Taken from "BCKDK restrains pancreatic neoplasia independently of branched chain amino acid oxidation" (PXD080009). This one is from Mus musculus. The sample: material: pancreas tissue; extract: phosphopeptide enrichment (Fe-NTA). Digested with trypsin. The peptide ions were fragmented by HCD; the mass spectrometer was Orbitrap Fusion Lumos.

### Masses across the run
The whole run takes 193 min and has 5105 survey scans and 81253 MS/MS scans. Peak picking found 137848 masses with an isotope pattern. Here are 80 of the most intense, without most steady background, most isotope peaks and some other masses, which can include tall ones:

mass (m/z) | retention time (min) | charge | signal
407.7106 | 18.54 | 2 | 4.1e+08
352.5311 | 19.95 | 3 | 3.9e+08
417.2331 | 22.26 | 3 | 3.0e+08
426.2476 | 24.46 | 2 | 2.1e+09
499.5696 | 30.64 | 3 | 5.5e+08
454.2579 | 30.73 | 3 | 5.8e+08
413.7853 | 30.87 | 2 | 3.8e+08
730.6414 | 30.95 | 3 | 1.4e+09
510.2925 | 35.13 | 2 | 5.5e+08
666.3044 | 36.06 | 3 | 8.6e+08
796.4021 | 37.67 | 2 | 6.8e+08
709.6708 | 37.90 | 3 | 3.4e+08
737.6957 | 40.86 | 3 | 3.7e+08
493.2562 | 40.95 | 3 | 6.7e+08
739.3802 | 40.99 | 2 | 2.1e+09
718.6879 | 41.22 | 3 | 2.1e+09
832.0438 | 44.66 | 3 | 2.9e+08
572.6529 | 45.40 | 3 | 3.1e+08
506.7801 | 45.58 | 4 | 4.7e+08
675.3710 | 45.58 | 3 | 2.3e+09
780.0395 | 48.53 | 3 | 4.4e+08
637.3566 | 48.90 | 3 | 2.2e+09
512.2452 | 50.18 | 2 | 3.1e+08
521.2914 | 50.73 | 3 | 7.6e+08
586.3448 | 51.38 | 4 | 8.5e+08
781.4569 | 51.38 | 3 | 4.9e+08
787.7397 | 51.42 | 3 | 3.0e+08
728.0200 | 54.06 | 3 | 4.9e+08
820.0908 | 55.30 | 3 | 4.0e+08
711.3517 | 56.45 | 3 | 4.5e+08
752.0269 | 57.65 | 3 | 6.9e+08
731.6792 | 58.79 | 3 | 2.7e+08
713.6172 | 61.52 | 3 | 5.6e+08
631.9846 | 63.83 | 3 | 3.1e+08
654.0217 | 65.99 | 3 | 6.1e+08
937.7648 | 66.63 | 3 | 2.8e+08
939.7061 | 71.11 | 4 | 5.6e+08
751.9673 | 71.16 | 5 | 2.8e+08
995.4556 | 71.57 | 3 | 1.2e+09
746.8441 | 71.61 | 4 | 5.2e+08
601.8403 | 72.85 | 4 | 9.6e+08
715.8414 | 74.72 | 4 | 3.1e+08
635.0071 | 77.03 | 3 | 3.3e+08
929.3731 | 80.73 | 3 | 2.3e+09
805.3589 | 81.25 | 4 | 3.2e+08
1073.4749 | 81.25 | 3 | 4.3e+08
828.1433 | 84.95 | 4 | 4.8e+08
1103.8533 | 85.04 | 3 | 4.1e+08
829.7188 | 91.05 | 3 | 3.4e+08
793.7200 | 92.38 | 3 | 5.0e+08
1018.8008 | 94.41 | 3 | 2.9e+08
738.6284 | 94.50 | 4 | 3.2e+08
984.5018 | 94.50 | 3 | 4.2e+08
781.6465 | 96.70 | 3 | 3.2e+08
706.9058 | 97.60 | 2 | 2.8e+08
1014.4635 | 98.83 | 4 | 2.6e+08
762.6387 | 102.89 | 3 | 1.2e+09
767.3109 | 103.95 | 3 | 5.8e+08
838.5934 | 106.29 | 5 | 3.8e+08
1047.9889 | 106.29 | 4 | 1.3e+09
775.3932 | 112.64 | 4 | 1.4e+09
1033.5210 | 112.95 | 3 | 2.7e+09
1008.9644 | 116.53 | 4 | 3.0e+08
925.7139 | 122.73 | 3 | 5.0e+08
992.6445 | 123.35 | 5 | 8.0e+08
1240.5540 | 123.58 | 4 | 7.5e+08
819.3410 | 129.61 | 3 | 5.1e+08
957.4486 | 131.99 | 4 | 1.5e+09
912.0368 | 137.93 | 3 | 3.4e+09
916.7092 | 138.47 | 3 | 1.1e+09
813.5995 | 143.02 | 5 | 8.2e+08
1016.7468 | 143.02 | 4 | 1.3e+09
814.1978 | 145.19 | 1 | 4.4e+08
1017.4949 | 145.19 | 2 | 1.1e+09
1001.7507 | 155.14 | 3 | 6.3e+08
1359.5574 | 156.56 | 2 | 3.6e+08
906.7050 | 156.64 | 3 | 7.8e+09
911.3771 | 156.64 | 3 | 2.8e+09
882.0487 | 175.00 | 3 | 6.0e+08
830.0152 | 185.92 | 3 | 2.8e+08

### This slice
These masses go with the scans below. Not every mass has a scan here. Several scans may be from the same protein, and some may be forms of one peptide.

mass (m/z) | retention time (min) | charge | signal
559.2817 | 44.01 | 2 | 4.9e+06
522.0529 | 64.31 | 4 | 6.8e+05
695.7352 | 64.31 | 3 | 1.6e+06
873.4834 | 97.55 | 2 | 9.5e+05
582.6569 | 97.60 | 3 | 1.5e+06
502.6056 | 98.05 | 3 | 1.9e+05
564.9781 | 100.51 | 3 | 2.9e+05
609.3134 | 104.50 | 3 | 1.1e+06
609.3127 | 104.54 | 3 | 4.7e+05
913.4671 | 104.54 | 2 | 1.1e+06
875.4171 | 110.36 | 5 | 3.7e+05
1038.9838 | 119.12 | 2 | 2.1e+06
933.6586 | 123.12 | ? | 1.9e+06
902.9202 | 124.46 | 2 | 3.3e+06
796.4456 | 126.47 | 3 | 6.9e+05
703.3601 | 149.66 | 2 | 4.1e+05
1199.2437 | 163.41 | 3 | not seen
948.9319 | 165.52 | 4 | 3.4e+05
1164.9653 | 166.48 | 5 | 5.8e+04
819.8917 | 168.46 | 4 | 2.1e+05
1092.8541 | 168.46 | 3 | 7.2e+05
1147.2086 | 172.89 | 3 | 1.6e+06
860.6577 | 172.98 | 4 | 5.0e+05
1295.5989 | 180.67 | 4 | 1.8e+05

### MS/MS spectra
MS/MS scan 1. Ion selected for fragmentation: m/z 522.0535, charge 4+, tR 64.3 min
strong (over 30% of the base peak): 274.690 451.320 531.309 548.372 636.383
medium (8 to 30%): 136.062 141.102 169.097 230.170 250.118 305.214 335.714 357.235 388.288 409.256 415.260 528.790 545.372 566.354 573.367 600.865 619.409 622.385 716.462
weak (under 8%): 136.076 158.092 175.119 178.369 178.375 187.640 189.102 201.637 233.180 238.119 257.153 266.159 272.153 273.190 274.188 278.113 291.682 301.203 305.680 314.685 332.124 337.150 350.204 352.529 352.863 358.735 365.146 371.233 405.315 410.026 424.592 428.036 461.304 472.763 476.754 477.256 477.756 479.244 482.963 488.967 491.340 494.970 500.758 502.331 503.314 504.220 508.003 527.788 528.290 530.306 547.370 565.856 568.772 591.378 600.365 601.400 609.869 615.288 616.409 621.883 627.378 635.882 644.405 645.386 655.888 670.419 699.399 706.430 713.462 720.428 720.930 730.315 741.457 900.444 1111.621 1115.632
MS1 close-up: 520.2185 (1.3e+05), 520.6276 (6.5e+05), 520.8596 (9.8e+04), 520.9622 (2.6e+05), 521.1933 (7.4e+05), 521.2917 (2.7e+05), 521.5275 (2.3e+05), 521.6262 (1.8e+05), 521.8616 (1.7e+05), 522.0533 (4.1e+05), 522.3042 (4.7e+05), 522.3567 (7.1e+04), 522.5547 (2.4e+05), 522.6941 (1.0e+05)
Likeliest peptide: [+304.2071]-PEPAK[+304.2071]S[+79.9663]APAPK[+304.2071]
P(correct): 0.99
Other contenders: none in contention
From: Histone H2B type 1-F/J/L (H2bc7, P10853) (or a close relative)
Fragment assignments: y1 +K[+304.2071] = 451.320, y2 +P = 548.372, y2^2 = 274.690, y3 +A = 619.409, y4 +P = 716.462, y4^2 = 358.735, y6^2 +S[+79.9663]A = 477.756, b2 +[+304.2071]-PE = 531.309, b4 +PA = 699.399, b5^2 +K[+304.2071] = 566.354, y3-H2O = 601.400, b6-H3PO4^2 = 600.865, b7-H3PO4^2 = 636.383, b9-H3PO4^2 = 720.428, a2 = 503.314, a3 = 600.365, int(PA-CO) = 141.102, int(PA) = 169.097, tag ion = 305.214, b9-H3PO4^2 iso1 = 720.930

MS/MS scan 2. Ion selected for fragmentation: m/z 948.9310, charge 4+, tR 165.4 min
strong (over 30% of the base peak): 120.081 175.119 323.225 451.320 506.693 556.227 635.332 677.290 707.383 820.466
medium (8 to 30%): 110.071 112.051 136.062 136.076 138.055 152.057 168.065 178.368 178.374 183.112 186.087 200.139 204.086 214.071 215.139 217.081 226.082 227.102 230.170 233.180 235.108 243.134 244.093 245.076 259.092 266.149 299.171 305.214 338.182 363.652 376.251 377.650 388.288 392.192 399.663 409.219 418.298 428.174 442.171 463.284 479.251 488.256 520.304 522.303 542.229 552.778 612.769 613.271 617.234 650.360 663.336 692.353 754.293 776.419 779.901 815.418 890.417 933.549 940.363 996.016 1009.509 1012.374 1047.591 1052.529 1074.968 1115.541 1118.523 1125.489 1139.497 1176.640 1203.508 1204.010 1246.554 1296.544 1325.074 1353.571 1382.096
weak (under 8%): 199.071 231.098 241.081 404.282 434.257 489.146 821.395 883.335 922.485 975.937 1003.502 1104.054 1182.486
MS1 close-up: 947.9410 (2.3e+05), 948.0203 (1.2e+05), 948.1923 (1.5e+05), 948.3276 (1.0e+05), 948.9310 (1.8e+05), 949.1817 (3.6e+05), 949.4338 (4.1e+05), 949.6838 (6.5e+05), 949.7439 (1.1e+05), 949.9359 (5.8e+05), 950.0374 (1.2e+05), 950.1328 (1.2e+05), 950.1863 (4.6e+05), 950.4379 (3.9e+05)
Likeliest peptide: [+42.0106]-GDMRDHEEVLEIPDRDS[+79.9663]EEELENIIGQIAYR
P(correct): 0.99
Other contenders: none in contention
From: Band 3 anion transport protein (Slc4a1, P04919)
Fragment assignments: y1 +R = 175.119, y2 +Y = 338.182, y3 +A = 409.219, y4 +I = 522.303, y5 +Q = 650.360, y6 +G = 707.383, y7 +I = 820.466, y8 +I = 933.549, y9 +N = 1047.591, y10 +E = 1176.640, b5 = 617.234, b6 +H = 754.293, b6^2 = 377.650, b7 +E = 883.335, b7^2 = 442.171, b8 +E = 1012.374, b8^2 = 506.693, b9^2 +V = 556.227, b10^2 +L = 612.769, b11 +E = 1353.571, b11^2 = 677.290, y3-NH3 = 392.192, b20-H3PO4^2 = 1203.508, int(IGQ) = 299.171, immonium H = 110.071, immonium Y = 136.076, b10^2 iso1 = 613.271, b20-H3PO4^2 iso1 = 1204.010

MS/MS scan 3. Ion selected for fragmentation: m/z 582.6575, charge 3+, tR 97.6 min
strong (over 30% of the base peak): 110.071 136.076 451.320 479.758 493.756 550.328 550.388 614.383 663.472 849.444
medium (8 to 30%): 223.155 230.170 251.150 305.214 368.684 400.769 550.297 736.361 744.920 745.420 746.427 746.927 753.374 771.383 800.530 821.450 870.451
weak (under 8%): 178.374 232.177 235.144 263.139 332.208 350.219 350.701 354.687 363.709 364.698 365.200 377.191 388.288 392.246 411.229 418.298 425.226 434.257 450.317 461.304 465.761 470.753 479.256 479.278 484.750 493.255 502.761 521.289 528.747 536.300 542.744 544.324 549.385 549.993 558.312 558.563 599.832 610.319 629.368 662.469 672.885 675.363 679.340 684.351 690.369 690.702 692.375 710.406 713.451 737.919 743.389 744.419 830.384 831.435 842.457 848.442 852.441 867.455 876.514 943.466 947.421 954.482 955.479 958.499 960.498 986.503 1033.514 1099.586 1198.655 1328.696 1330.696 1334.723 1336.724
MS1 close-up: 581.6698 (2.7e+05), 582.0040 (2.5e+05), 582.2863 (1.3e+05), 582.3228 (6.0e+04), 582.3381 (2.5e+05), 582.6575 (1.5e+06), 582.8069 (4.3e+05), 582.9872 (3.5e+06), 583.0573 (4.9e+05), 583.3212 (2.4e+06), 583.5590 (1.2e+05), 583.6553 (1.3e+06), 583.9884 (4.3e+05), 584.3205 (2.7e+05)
Likeliest peptide: [+304.2071]-ESYSVYVYK[+304.2071]
P(correct): 0.99
Other contenders: none in contention
From: Histone H2B type 1-F/J/L (H2bc7, P10853) (or a close relative)
Fragment assignments: y1 +K[+304.2071] = 451.320, y2 +Y = 614.383, y3 +V = 713.451, y4 +Y = 876.514, b1 +[+304.2071]-E = 434.257, b2 +S = 521.289, b3 +Y = 684.351, b4 +S = 771.383, b5 +V = 870.451, b6 +Y = 1033.514, b4-H2O = 753.374, b5-H2O = 852.441, a4 = 743.389, a5 = 842.457, immonium Y = 136.076, tag ion = 305.214

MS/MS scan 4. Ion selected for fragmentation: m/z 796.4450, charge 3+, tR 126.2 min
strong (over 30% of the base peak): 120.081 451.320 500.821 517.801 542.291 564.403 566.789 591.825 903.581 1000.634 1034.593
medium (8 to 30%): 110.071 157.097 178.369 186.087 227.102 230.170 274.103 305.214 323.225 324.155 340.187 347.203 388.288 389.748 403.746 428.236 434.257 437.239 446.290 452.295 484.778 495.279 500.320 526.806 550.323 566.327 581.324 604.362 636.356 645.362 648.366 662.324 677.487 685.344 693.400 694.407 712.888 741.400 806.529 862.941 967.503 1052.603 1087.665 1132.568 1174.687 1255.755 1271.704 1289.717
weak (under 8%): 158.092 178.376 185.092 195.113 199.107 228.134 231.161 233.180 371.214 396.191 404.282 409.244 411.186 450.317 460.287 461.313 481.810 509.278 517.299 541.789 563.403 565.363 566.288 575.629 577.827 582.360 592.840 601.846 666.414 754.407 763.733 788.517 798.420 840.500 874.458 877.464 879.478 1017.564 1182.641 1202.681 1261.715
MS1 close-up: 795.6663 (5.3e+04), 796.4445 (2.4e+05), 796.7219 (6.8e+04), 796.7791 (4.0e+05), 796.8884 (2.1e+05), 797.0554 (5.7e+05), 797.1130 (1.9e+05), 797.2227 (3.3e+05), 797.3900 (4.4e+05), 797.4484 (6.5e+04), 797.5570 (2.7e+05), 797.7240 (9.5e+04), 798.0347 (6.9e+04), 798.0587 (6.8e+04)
Likeliest peptide: [+304.2071]-RYS[+79.9663]LIDPASPPELLK[+304.2071]
P(correct): 0.99
Other contenders: none in contention
From: CAP-Gly domain-containing linker protein 2 (Clip2, Q9Z0H8)
Fragment assignments: y1 +K[+304.2071] = 451.320, y2 +L = 564.403, y3 +L = 677.487, y4 +E = 806.529, y5 +P = 903.581, y5^2 = 452.295, y6 +P = 1000.634, y6^2 = 500.821, y7 +S = 1087.665, y9 +PA = 1255.755, b1 +[+304.2071]-R = 461.313, b1^2 = 231.161, b3^2 +YS[+79.9663] = 396.191, b5^2 +LI = 509.278, b6 +D = 1132.568, b6^2 = 566.789, y4-H2O = 788.517, b3-H3PO4 = 693.400, b3-H3PO4^2 = 347.203, b4-H3PO4^2 = 403.746, b5-H3PO4^2 = 460.287, b6-H3PO4 = 1034.593, b6-H3PO4^2 = 517.801, b7-H3PO4^2 = 566.327, b8-H3PO4 = 1202.681, b8-H3PO4^2 = 601.846, b9-H3PO4 = 1289.717, b9-H3PO4^2 = 645.362, b9-H2O^2 = 685.344, int(SP-CO) = 157.097, int(SP) = 185.092, int(PP) = 195.113, int(PE-CO) = 199.107, int(PE) = 227.102, int(PPE) = 324.155, int(PEL) = 340.187, int(SPPE) = 411.186, int(PPEL) = 437.239, int(PPELL) = 550.323, tag ion = 305.214

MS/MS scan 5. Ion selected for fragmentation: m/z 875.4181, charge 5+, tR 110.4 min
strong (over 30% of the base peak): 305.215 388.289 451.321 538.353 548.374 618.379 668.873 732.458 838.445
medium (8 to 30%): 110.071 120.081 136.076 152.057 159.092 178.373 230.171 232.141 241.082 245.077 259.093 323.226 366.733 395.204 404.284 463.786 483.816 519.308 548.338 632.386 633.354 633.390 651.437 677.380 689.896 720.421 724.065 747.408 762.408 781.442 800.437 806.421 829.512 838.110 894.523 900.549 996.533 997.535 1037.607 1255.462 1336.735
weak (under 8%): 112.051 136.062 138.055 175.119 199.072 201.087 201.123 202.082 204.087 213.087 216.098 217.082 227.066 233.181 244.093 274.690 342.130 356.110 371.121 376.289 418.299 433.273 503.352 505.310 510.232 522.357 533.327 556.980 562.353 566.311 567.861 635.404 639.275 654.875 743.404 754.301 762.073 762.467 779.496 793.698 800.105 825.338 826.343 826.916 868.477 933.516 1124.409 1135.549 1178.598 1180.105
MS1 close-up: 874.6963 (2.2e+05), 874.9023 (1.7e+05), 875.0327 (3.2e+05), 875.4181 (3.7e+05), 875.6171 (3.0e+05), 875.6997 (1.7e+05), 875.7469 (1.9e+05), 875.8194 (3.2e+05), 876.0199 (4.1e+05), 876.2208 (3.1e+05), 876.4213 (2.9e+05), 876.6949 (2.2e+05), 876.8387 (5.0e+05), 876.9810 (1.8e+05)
Likeliest peptide: [+304.2071]-QSLVPAHPMAPPS[+79.9663]PSTTSSNNNSSSSSNSGWDQLSK[+304.2071]
P(correct): 0.70
Other contenders: none in contention
From: RNA-binding motif, single-stranded-interacting protein 1 (Rbms1, Q91W59), if the peptide is right
Fragment assignments: y1 +K[+304.2071] = 451.321, y2 +S = 538.353, y3 +L = 651.437, y4 +Q = 779.496, y5 +D = 894.523, b1 +[+304.2071]-Q = 433.273, b3 +SL = 633.390, b4 +V = 732.458, b5 +P = 829.512, b6 +A = 900.549, b7 +H = 1037.607, b7^2 = 519.308, b9^2 +PM = 633.354, b10 +A = 1336.735, b10^2 = 668.873, y4-NH3 = 762.467, b13-H3PO4^2 = 800.437, immonium H = 110.071, immonium W = 159.092, tag ion = 305.215

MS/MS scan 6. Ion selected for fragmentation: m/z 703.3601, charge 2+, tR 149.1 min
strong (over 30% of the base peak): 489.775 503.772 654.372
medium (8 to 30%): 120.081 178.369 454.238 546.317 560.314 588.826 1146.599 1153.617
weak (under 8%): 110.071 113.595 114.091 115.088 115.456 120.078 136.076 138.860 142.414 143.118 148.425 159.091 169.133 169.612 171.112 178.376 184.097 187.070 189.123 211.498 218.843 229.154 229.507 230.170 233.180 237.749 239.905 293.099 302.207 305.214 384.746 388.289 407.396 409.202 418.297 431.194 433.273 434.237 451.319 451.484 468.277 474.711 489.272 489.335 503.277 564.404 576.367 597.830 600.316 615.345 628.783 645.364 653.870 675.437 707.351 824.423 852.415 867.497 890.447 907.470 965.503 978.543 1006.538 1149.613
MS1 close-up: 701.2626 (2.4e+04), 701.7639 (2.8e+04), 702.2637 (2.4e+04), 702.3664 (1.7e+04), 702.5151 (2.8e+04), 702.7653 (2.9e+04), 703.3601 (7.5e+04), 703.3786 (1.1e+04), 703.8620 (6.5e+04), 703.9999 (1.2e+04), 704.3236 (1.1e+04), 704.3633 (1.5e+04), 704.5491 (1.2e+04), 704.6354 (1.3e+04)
Likeliest peptide: [+304.2071]-YFC[+57.0215]ALWEL
P(correct): 0.90
Other contenders: none in contention
From: T cell receptor alpha variable 15D-1-DV6D-1 (Trav15d-1-dv6d-1, A0A075B624)
Fragment assignments: y4 = 560.314, b1 +[+304.2071]-Y = 468.277, b2 +F = 615.345, y1-H2O = 114.091, immonium F = 120.081, immonium Y = 136.076, immonium W = 159.091, tag ion = 305.214

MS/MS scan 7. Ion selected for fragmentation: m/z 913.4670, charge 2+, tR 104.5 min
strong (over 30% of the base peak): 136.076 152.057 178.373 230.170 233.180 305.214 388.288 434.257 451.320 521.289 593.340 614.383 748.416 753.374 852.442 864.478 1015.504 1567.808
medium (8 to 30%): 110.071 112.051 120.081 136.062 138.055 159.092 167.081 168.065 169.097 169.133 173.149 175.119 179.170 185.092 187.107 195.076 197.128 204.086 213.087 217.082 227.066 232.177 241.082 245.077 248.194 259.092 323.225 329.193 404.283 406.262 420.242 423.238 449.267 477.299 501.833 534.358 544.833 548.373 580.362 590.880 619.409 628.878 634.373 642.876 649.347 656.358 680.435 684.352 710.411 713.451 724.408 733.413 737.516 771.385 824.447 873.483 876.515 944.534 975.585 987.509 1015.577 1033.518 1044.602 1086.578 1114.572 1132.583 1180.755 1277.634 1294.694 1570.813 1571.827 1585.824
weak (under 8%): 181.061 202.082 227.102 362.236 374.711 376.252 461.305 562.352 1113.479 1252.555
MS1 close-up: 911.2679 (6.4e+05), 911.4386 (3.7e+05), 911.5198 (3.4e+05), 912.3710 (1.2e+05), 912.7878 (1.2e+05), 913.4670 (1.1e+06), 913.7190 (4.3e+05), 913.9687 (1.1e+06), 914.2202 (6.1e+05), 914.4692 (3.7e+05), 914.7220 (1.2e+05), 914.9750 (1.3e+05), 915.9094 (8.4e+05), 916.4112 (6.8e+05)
Against scan 3, the neutral mass is about 79.97 Da heavier. Shared peaks include scan 3's b1, b2, b3, y1, y2, y3 and y4. Moved by the same mass: that scan's b6 to 1113.479.
Likeliest peptide: [+304.2071]-ESYS[+79.9663]VYVYK[+304.2071]
P(correct): 0.99
Other contenders: none in contention
From: Histone H2B type 1-F/J/L (H2bc7, P10853) (or a close relative)
Fragment assignments: y1 +K[+304.2071] = 451.320, y2 +Y = 614.383, y3 +V = 713.451, y4 +Y = 876.515, y5 +V = 975.585, b1 +[+304.2071]-E = 434.257, b2 +S = 521.289, b3 +Y = 684.352, b6 +S[+79.9663]VY = 1113.479, y6-H3PO4 = 1044.602, y8-H3PO4 = 1294.694, b4-H3PO4 = 753.374, b5-H3PO4 = 852.442, b6-H3PO4 = 1015.504, b7-H3PO4 = 1114.572, b8-H3PO4 = 1277.634, a1 = 406.262, a3 = 656.358, precursor-H3PO4^2 = 864.478, immonium Y = 136.076, tag ion = 305.214

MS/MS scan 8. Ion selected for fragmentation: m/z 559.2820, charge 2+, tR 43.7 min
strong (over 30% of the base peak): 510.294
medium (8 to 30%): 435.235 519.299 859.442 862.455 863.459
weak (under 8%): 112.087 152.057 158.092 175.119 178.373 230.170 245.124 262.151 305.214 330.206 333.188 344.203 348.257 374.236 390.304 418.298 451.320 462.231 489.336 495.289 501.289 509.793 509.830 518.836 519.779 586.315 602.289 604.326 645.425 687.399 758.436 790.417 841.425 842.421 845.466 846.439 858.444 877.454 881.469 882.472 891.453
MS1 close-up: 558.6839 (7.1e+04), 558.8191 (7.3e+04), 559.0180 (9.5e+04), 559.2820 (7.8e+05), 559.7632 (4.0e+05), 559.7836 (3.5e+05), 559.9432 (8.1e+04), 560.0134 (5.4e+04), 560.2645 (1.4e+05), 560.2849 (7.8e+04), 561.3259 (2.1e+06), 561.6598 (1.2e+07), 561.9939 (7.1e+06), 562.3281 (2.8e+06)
Likeliest peptide: [+304.2071]-IAS[+79.9663]EASR
P(correct): 0.90
Other contenders: none in contention
From: Histone H2B type 1-F/J/L (H2bc7, P10853) (or a close relative)
Fragment assignments: y1 +R = 175.119, y2 +S = 262.151, y3 +A = 333.188, y4 +E = 462.231, b1 +[+304.2071]-I = 418.298, b2 +A = 489.336, y1-NH3 = 158.092, y2-NH3 = 245.124, y6-H3PO4 = 602.289, b4-H3PO4 = 687.399, b5-H3PO4 = 758.436, b6-H3PO4 = 845.466, a1 = 390.304, precursor-H3PO4^2 = 510.294, immonium R-NH3 = 112.087, tag ion = 305.214

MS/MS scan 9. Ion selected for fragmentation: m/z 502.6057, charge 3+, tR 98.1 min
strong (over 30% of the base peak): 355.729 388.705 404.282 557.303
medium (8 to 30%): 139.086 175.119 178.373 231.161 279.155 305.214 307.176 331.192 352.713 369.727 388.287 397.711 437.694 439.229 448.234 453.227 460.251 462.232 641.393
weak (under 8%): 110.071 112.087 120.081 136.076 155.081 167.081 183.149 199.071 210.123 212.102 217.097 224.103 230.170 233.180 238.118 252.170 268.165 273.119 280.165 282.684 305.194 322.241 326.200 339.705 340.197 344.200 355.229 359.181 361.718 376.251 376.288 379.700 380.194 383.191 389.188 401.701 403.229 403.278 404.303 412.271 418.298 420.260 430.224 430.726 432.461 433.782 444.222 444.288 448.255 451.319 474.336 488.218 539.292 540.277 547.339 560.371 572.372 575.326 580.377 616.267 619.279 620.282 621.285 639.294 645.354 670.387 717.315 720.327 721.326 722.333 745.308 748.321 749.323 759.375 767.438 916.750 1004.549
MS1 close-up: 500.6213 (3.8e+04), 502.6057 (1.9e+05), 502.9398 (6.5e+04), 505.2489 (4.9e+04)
Likeliest peptide: [+304.2071]-VPAS[+79.9663]PLPGLDR
P(correct): 0.99
Other contenders: none in contention
From: Serine/threonine-protein kinase MARK2 (Mark2, Q05512)
Fragment assignments: y1 +R = 175.119, y3 +LD = 403.229, y4 +G = 460.251, y5 +P = 557.303, y5^2 = 279.155, y6 +L = 670.387, y7 +P = 767.438, b1 +[+304.2071]-V = 404.282, b3 +PA = 572.372, y2-NH3 = 273.119, y5-H2O = 539.292, y5-NH3 = 540.277, y10-H3PO4 = 1004.549, b4-H3PO4 = 641.393, a1 = 376.288, int(LPG) = 268.165, int(PGLD) = 383.191, immonium R-NH3 = 112.087, tag ion = 305.214

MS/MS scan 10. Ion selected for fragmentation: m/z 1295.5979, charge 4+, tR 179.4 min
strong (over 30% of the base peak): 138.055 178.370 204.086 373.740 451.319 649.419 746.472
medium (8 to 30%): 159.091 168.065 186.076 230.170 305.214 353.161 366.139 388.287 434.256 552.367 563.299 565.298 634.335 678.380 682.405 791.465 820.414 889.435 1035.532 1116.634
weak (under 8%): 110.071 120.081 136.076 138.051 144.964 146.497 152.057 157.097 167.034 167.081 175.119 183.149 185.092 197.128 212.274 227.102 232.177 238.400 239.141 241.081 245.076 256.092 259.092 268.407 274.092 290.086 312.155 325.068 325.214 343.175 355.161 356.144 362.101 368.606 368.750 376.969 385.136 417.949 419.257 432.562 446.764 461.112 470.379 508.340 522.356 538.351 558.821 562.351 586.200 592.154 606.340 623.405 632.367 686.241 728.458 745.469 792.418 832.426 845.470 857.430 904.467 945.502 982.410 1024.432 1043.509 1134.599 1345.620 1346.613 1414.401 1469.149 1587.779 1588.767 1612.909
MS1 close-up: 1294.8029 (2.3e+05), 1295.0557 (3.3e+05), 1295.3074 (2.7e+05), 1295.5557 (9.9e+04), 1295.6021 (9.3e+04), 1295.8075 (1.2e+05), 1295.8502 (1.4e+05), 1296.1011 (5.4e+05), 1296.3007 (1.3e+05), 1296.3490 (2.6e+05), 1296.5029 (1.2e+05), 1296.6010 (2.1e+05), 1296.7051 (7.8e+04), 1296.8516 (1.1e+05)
Likeliest peptide: [+304.2071]-EEAWS[+79.9663]PGPLDSEDQQMASHENPVDILIMDDDDVPSWPPTK[+304.2071]
P(correct): 0.85
Other contenders: none in contention
From: Zinc finger protein 787 (Znf787, Q8BIF9)
Fragment assignments: y1 +K[+304.2071] = 451.319, y2 +T = 552.367, y3 +P = 649.419, y3^2 = 325.214, y4 +P = 746.472, y4^2 = 373.740, y7 +PSW = 1116.634, y7^2 = 558.821, b1 +[+304.2071]-E = 434.256, b2 +E = 563.299, b3 +A = 634.335, b4 +W = 820.414, y4-H2O = 728.458, b5-H3PO4 = 889.435, b7-H3PO4 = 1043.509, a3 = 606.340, a4 = 792.418, int(PVD) = 312.155, int(MDD) = 362.101, int(DDDD) = 461.112, immonium H = 110.071, immonium W = 159.091, tag ion = 305.214

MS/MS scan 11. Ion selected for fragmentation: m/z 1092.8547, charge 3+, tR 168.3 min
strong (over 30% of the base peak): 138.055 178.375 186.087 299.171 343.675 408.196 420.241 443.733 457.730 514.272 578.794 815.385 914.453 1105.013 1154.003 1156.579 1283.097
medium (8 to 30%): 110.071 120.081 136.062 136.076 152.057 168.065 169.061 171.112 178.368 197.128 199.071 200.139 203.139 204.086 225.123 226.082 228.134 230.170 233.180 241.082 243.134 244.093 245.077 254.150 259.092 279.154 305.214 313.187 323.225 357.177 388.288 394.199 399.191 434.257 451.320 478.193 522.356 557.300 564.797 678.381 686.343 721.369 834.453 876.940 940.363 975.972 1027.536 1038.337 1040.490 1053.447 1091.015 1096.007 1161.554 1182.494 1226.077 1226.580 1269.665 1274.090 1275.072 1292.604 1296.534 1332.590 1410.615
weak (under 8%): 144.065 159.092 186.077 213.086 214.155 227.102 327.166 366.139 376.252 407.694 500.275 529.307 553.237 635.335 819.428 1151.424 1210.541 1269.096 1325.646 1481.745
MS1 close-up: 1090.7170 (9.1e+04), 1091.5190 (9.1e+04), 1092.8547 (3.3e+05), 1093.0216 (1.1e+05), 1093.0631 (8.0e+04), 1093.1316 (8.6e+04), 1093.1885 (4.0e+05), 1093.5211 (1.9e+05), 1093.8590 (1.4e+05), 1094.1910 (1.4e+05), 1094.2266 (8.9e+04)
Likeliest peptide: [+304.2071]-DHEEVLEIPDRDS[+79.9663]EEELENIIGQIA
P(correct): 0.99
Other contenders: none in contention
From: Band 3 anion transport protein (Slc4a1, P04919)
Fragment assignments: y2 +IA = 203.139, b1 +[+304.2071]-D = 420.241, b2 +H = 557.300, b2^2 = 279.154, b3 +E = 686.343, b3^2 = 343.675, b4 +E = 815.385, b4^2 = 408.196, b5 +V = 914.453, b5^2 = 457.730, b6 +L = 1027.536, b6^2 = 514.272, b7 +E = 1156.579, b7^2 = 578.794, b8 +I = 1269.665, b8^2 = 635.335, b10 +PD = 1481.745, b11^2 +R = 819.428, b12^2 +D = 876.940, b16^2 = 1154.003, b17^2 +L = 1210.541, b18^2 +E = 1275.072, y3-H2O = 313.187, b4-H2O^2 = 399.191, b14-H3PO4^2 = 975.972, b15-H3PO4^2 = 1040.490, b16-H3PO4^2 = 1105.013, b17-H3PO4^2 = 1161.554, b18-H3PO4^2 = 1226.077, b19-H3PO4^2 = 1283.097, a2 = 529.307, int(IG) = 171.112, int(GQ) = 186.087, int(NI-CO) = 200.139, int(PD) = 213.086, int(LE-H2O) = 225.123, int(EN-H2O) = 226.082, int(NI) = 228.134, int(EE-H2O) = 241.082, int(LE) = 243.134, int(EN) = 244.093, int(EE) = 259.092, int(IGQ) = 299.171, int(LEN) = 357.177, immonium H = 110.071, tag ion = 305.214, b18-H3PO4^2 iso1 = 1226.580

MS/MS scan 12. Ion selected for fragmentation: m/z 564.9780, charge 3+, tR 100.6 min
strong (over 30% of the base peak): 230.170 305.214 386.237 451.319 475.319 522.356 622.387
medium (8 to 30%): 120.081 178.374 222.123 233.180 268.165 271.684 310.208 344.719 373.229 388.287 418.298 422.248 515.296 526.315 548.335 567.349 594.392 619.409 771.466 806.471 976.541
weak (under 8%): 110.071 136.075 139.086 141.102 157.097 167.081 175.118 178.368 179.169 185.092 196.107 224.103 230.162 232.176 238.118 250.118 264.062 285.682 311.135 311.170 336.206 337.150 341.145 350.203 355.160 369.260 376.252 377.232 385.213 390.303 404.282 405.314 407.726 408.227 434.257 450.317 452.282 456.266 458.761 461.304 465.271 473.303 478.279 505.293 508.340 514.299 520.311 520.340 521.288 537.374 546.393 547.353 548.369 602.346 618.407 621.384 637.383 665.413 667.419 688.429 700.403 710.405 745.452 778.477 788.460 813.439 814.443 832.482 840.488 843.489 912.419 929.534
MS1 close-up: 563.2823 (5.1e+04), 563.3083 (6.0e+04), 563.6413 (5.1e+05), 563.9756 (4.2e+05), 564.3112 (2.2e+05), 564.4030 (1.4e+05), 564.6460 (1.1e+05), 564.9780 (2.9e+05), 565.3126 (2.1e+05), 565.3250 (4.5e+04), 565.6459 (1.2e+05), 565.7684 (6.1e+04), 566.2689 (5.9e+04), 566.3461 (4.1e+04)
Likeliest peptide: [+304.2071]-IGFPSTS[+79.9663]PAK[+304.2071]
P(correct): 0.98
Other contenders: none in contention
From: CAP-Gly domain-containing linker protein 2 (Clip2, Q9Z0H8)
Fragment assignments: y1 +K[+304.2071] = 451.319, y2 +A = 522.356, y3 +P = 619.409, y3^2 = 310.208, b1 +[+304.2071]-I = 418.298, b2 +G = 475.319, b3 +F = 622.387, b5 +PS = 806.471, y4-H3PO4 = 688.429, y4-H3PO4^2 = 344.719, b5-H2O = 788.460, b7-H3PO4 = 976.541, a1 = 390.303, a3 = 594.392, a5 = 778.477, int(PS-CO) = 157.097, int(PS-H2O) = 167.081, int(PS) = 185.092, immonium F = 120.081, tag ion = 305.214

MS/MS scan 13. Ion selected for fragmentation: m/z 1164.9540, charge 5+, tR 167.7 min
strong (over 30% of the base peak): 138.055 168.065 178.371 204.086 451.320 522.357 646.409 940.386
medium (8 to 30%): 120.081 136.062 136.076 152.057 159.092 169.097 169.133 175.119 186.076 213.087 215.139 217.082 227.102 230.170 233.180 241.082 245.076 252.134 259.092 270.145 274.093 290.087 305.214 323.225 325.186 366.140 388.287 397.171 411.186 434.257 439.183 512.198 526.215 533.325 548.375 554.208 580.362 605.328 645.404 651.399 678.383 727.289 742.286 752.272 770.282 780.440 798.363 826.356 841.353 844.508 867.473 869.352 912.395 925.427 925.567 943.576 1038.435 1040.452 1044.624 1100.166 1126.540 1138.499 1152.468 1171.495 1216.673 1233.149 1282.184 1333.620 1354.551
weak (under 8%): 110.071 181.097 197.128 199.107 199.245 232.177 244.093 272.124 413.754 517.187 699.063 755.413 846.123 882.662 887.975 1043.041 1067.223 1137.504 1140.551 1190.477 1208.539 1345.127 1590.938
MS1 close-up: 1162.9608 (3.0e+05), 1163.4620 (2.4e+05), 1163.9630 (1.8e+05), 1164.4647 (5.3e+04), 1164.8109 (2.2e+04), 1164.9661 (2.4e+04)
Likeliest peptide: no reliable match

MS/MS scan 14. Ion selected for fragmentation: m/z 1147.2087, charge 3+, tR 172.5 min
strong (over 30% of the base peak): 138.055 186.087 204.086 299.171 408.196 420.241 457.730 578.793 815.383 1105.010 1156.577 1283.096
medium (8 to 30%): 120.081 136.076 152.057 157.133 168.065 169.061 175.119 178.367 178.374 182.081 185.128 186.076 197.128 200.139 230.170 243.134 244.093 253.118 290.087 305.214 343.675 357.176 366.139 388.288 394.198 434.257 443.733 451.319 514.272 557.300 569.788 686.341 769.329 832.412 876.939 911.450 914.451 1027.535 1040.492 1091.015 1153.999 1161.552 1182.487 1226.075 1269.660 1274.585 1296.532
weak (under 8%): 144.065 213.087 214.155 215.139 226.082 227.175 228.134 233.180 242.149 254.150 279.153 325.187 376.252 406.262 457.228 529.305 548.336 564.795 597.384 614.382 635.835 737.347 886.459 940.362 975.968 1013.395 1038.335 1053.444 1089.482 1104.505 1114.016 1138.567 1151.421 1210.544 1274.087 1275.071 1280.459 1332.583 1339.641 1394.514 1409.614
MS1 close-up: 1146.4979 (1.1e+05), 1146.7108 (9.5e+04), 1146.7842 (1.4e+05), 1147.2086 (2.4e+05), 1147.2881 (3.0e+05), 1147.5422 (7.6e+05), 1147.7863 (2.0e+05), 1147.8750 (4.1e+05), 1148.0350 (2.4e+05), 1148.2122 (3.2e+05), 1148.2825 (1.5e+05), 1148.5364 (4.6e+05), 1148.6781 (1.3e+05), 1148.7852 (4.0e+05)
Compared with scan 11, this peptide measures about 163.06 Da heavier. Shared peaks include scan 11's b6^2, b7, b7^2, b8, b12^2, b16^2, b17^2 and b18^2.
Likeliest peptide: [+304.2071]-DHEEVLEIPDRDS[+79.9663]EEELENIIGQIAY
P(correct): 0.99
Other contenders: none in contention
From: Band 3 anion transport protein (Slc4a1, P04919)
Fragment assignments: y1 +Y = 182.081, y2 +A = 253.118, b1 +[+304.2071]-D = 420.241, b2 +H = 557.300, b2^2 = 279.153, b3 +E = 686.341, b3^2 = 343.675, b4 +E = 815.383, b4^2 = 408.196, b5 +V = 914.451, b5^2 = 457.730, b6 +L = 1027.535, b6^2 = 514.272, b7 +E = 1156.577, b7^2 = 578.793, b8 +I = 1269.660, b12^2 = 876.939, b15^2 +S[+79.9663]EE = 1089.482, b16^2 +E = 1153.999, b17^2 +L = 1210.544, b18^2 +E = 1275.071, b7-H2O = 1138.567, b7-H2O^2 = 569.788, b13-H3PO4^2 = 911.450, b14-H3PO4^2 = 975.968, b15-H3PO4^2 = 1040.492, b16-H3PO4^2 = 1105.010, b17-H3PO4^2 = 1161.552, b18-H3PO4^2 = 1226.075, b19-H3PO4^2 = 1283.096, b20-H3PO4^2 = 1339.641, a2 = 529.305, a5 = 886.459, int(IA-CO) = 157.133, int(IA) = 185.128, int(GQ) = 186.087, int(NI-CO) = 200.139, int(PD) = 213.087, int(QI-CO) = 214.155, int(LE-CO) = 215.139, int(EN-H2O) = 226.082, int(II) = 227.175, int(NI) = 228.134, int(QI) = 242.149, int(LE) = 243.134, int(EN) = 244.093, int(IGQ) = 299.171, int(LEN) = 357.176, immonium Y = 136.076, tag ion = 305.214

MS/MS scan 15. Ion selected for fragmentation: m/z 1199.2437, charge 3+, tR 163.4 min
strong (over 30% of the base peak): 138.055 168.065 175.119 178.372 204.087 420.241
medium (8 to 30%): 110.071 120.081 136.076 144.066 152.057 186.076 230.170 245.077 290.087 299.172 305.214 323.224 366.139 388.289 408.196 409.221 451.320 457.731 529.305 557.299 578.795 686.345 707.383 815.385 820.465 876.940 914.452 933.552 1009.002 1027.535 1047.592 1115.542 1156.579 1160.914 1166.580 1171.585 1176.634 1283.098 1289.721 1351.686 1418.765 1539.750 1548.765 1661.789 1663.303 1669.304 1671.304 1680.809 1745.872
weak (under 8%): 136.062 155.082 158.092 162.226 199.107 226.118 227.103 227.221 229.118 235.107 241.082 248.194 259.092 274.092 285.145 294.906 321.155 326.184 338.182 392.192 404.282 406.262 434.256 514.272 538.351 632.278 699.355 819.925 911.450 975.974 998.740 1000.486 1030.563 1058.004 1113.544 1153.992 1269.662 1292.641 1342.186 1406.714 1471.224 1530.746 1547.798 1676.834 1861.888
Compared with scan 14, this peptide measures about 156.11 Da heavier. The peaks in common include that scan's b5^2, b6, b6^2, b7, b7^2, b8, b12^2 and b16^2. Shifted by that mass: scan 14's y1 to 338.182 (y2 here), y2 to 409.221 (y3 here).
Likeliest peptide: [+304.2071]-DHEEVLEIPDRDS[+79.9663]EEELENIIGQIAYR
P(correct): 0.99
Other contenders: none in contention
From: Band 3 anion transport protein (Slc4a1, P04919)
Fragment assignments: y1 +R = 175.119, y2 +Y = 338.182, y3 +A = 409.221, y6 +GQI = 707.383, y7 +I = 820.465, y8 +I = 933.552, y9 +N = 1047.592, y10 +E = 1176.634, y11 +L = 1289.721, y12 +E = 1418.765, y13 +E = 1547.798, y14 +E = 1676.834, b1 +[+304.2071]-D = 420.241, b2 +H = 557.299, b3 +E = 686.345, b4 +E = 815.385, b4^2 = 408.196, b5 +V = 914.452, b5^2 = 457.731, b6 +L = 1027.535, b6^2 = 514.272, b7 +E = 1156.579, b7^2 = 578.795, b8 +I = 1269.662, b12^2 = 876.940, b16^2 = 1153.992, y1-NH3 = 158.092, y2-NH3 = 321.155, y3-NH3 = 392.192, y9-NH3 = 1030.563, y15-H3PO4 = 1745.872, y17-H3PO4^2 = 1009.002, y20-H3PO4^2 = 1171.585, y22-H3PO4^2 = 1292.641, y23-H3PO4^2 = 1342.186, y24-H3PO4^2 = 1406.714, y25-H3PO4^2 = 1471.224, y26-H3PO4^2 = 1539.750, b13-H3PO4^2 = 911.450, b14-H3PO4^2 = 975.974, b19-H3PO4^2 = 1283.098, a2 = 529.305, precursor-H3PO4^3 = 1166.580, int(EV) = 229.118, int(AY) = 235.107, int(EE-H2O) = 241.082, int(EE) = 259.092, int(IGQ) = 299.172, immonium H = 110.071, immonium Y = 136.076, tag ion = 305.214

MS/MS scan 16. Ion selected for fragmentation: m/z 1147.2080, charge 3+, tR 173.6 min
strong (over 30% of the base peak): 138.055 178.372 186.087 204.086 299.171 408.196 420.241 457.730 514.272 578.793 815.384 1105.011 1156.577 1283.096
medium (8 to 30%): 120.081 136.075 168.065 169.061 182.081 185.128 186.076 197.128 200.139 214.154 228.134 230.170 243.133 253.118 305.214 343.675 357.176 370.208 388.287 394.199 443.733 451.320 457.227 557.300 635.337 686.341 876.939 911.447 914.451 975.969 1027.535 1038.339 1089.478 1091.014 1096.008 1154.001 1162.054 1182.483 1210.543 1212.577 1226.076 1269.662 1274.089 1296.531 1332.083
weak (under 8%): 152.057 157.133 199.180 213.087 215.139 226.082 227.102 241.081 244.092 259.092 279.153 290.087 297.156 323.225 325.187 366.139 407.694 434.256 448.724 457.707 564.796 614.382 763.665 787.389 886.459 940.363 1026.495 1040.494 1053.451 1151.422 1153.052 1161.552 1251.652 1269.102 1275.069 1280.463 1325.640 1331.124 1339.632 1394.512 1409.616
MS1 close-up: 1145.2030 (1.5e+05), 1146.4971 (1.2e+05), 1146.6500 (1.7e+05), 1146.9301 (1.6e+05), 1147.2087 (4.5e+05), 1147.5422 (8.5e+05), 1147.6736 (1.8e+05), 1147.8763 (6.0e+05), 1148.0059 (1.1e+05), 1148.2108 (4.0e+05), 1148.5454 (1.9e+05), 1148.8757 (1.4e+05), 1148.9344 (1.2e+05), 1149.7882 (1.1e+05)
The same precursor as scan 14. Shared peaks include that scan's b8, b12^2, b15^2, b16^2, b17^2, b18^2, y1 and y2.
Likeliest peptide: [+304.2071]-DHEEVLEIPDRDS[+79.9663]EEELENIIGQIAY
P(correct): 0.99
Other contenders: none in contention
From: Band 3 anion transport protein (Slc4a1, P04919)
Fragment assignments: y1 +Y = 182.081, y2 +A = 253.118, b1 +[+304.2071]-D = 420.241, b2 +H = 557.300, b2^2 = 279.153, b3 +E = 686.341, b3^2 = 343.675, b4 +E = 815.384, b4^2 = 408.196, b5 +V = 914.451, b5^2 = 457.730, b6 +L = 1027.535, b6^2 = 514.272, b7 +E = 1156.577, b7^2 = 578.793, b8 +I = 1269.662, b8^2 = 635.337, b12^2 = 876.939, b15^2 +S[+79.9663]EE = 1089.478, b16^2 +E = 1154.001, b17^2 +L = 1210.543, b18^2 +E = 1275.069, b19^2 +N = 1332.083, b5-H2O^2 = 448.724, b8-H2O = 1251.652, b13-H3PO4^2 = 911.447, b14-H3PO4^2 = 975.969, b15-H3PO4^2 = 1040.494, b16-H3PO4^2 = 1105.011, b17-H3PO4^2 = 1161.552, b18-H3PO4^2 = 1226.076, b19-H3PO4^2 = 1283.096, b20-H3PO4^2 = 1339.632, a4 = 787.389, a5 = 886.459, int(IA-CO) = 157.133, int(IA) = 185.128, int(GQ) = 186.087, int(NI-CO) = 200.139, int(PD) = 213.087, int(LE-CO) = 215.139, int(EN-H2O) = 226.082, int(NI) = 228.134, int(EE-H2O) = 241.081, int(LE) = 243.133, int(EN) = 244.092, int(EE) = 259.092, int(IGQ) = 299.171, int(LEN) = 357.176, int(GQIA) = 370.208, immonium Y = 136.075, tag ion = 305.214, b17-H3PO4^2 iso1 = 1162.054

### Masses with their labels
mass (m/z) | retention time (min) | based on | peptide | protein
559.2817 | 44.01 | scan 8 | [+304.2071]-IAS[+79.9663]EASR | H2bc7 (or a close relative)
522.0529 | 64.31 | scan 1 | [+304.2071]-PEPAK[+304.2071]S[+79.9663]APAPK[+304.2071] | H2bc7 (or a close relative)
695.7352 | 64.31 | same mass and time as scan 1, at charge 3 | [+304.2071]-PEPAK[+304.2071]S[+79.9663]APAPK[+304.2071] | H2bc7 (or a close relative)
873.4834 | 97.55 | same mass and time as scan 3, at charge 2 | [+304.2071]-ESYSVYVYK[+304.2071] | H2bc7 (or a close relative)
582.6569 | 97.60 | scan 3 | [+304.2071]-ESYSVYVYK[+304.2071] | H2bc7 (or a close relative)
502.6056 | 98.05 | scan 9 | [+304.2071]-VPAS[+79.9663]PLPGLDR | Mark2
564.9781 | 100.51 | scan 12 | [+304.2071]-IGFPSTS[+79.9663]PAK[+304.2071] | Clip2
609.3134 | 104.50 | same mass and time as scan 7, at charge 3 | [+304.2071]-ESYS[+79.9663]VYVYK[+304.2071] | H2bc7 (or a close relative)
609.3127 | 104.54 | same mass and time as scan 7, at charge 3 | [+304.2071]-ESYS[+79.9663]VYVYK[+304.2071] | H2bc7 (or a close relative)
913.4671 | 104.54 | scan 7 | [+304.2071]-ESYS[+79.9663]VYVYK[+304.2071] | H2bc7 (or a close relative)
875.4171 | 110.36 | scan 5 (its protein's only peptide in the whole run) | [+304.2071]-QSLVPAHPMAPPS[+79.9663]PSTTSSNNNSSSSSNSGWDQLSK[+304.2071] (uncertain) | Rbms1, if the peptide is right (rests on one peptide)
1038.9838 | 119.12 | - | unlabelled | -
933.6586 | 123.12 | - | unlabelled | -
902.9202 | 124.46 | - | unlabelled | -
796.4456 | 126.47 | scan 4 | [+304.2071]-RYS[+79.9663]LIDPASPPELLK[+304.2071] | Clip2
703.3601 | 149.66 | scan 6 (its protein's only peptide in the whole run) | [+304.2071]-YFC[+57.0215]ALWEL | Trav15d-1-dv6d-1 (rests on one peptide)
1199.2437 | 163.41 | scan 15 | [+304.2071]-DHEEVLEIPDRDS[+79.9663]EEELENIIGQIAYR | Slc4a1
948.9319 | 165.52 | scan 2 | [+42.0106]-GDMRDHEEVLEIPDRDS[+79.9663]EEELENIIGQIAYR | Slc4a1
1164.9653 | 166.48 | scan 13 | unlabelled | -
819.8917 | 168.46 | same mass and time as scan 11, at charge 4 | [+304.2071]-DHEEVLEIPDRDS[+79.9663]EEELENIIGQIA | Slc4a1
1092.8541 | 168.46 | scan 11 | [+304.2071]-DHEEVLEIPDRDS[+79.9663]EEELENIIGQIA | Slc4a1
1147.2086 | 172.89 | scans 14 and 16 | [+304.2071]-DHEEVLEIPDRDS[+79.9663]EEELENIIGQIAY | Slc4a1
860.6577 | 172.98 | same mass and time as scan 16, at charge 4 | [+304.2071]-DHEEVLEIPDRDS[+79.9663]EEELENIIGQIAY | Slc4a1
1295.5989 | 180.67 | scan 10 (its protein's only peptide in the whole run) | [+304.2071]-EEAWS[+79.9663]PGPLDSEDQQMASHENPVDILIMDDDDVPSWPPTK[+304.2071] | Znf787 (rests on one peptide)

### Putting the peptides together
- Scans 1, 3, 7 and 8: 3 peptides of Histone H2B type 1-F/J/L (H2bc7, P10853). These scans cover residues 2-12, 36-44 and 74-80 of its 126 residues. Each could also come from a close relative.
- Scans 2, 11, 14, 15 and 16: 4 peptides of Band 3 anion transport protein (Slc4a1, P04919). These scans cover residues 2-32 of its 929 residues.
- Scans 4 and 12: 2 peptides of CAP-Gly domain-containing linker protein 2 (Clip2, Q9Z0H8). These scans cover residues 289-298 and 972-986 of its 1047 residues.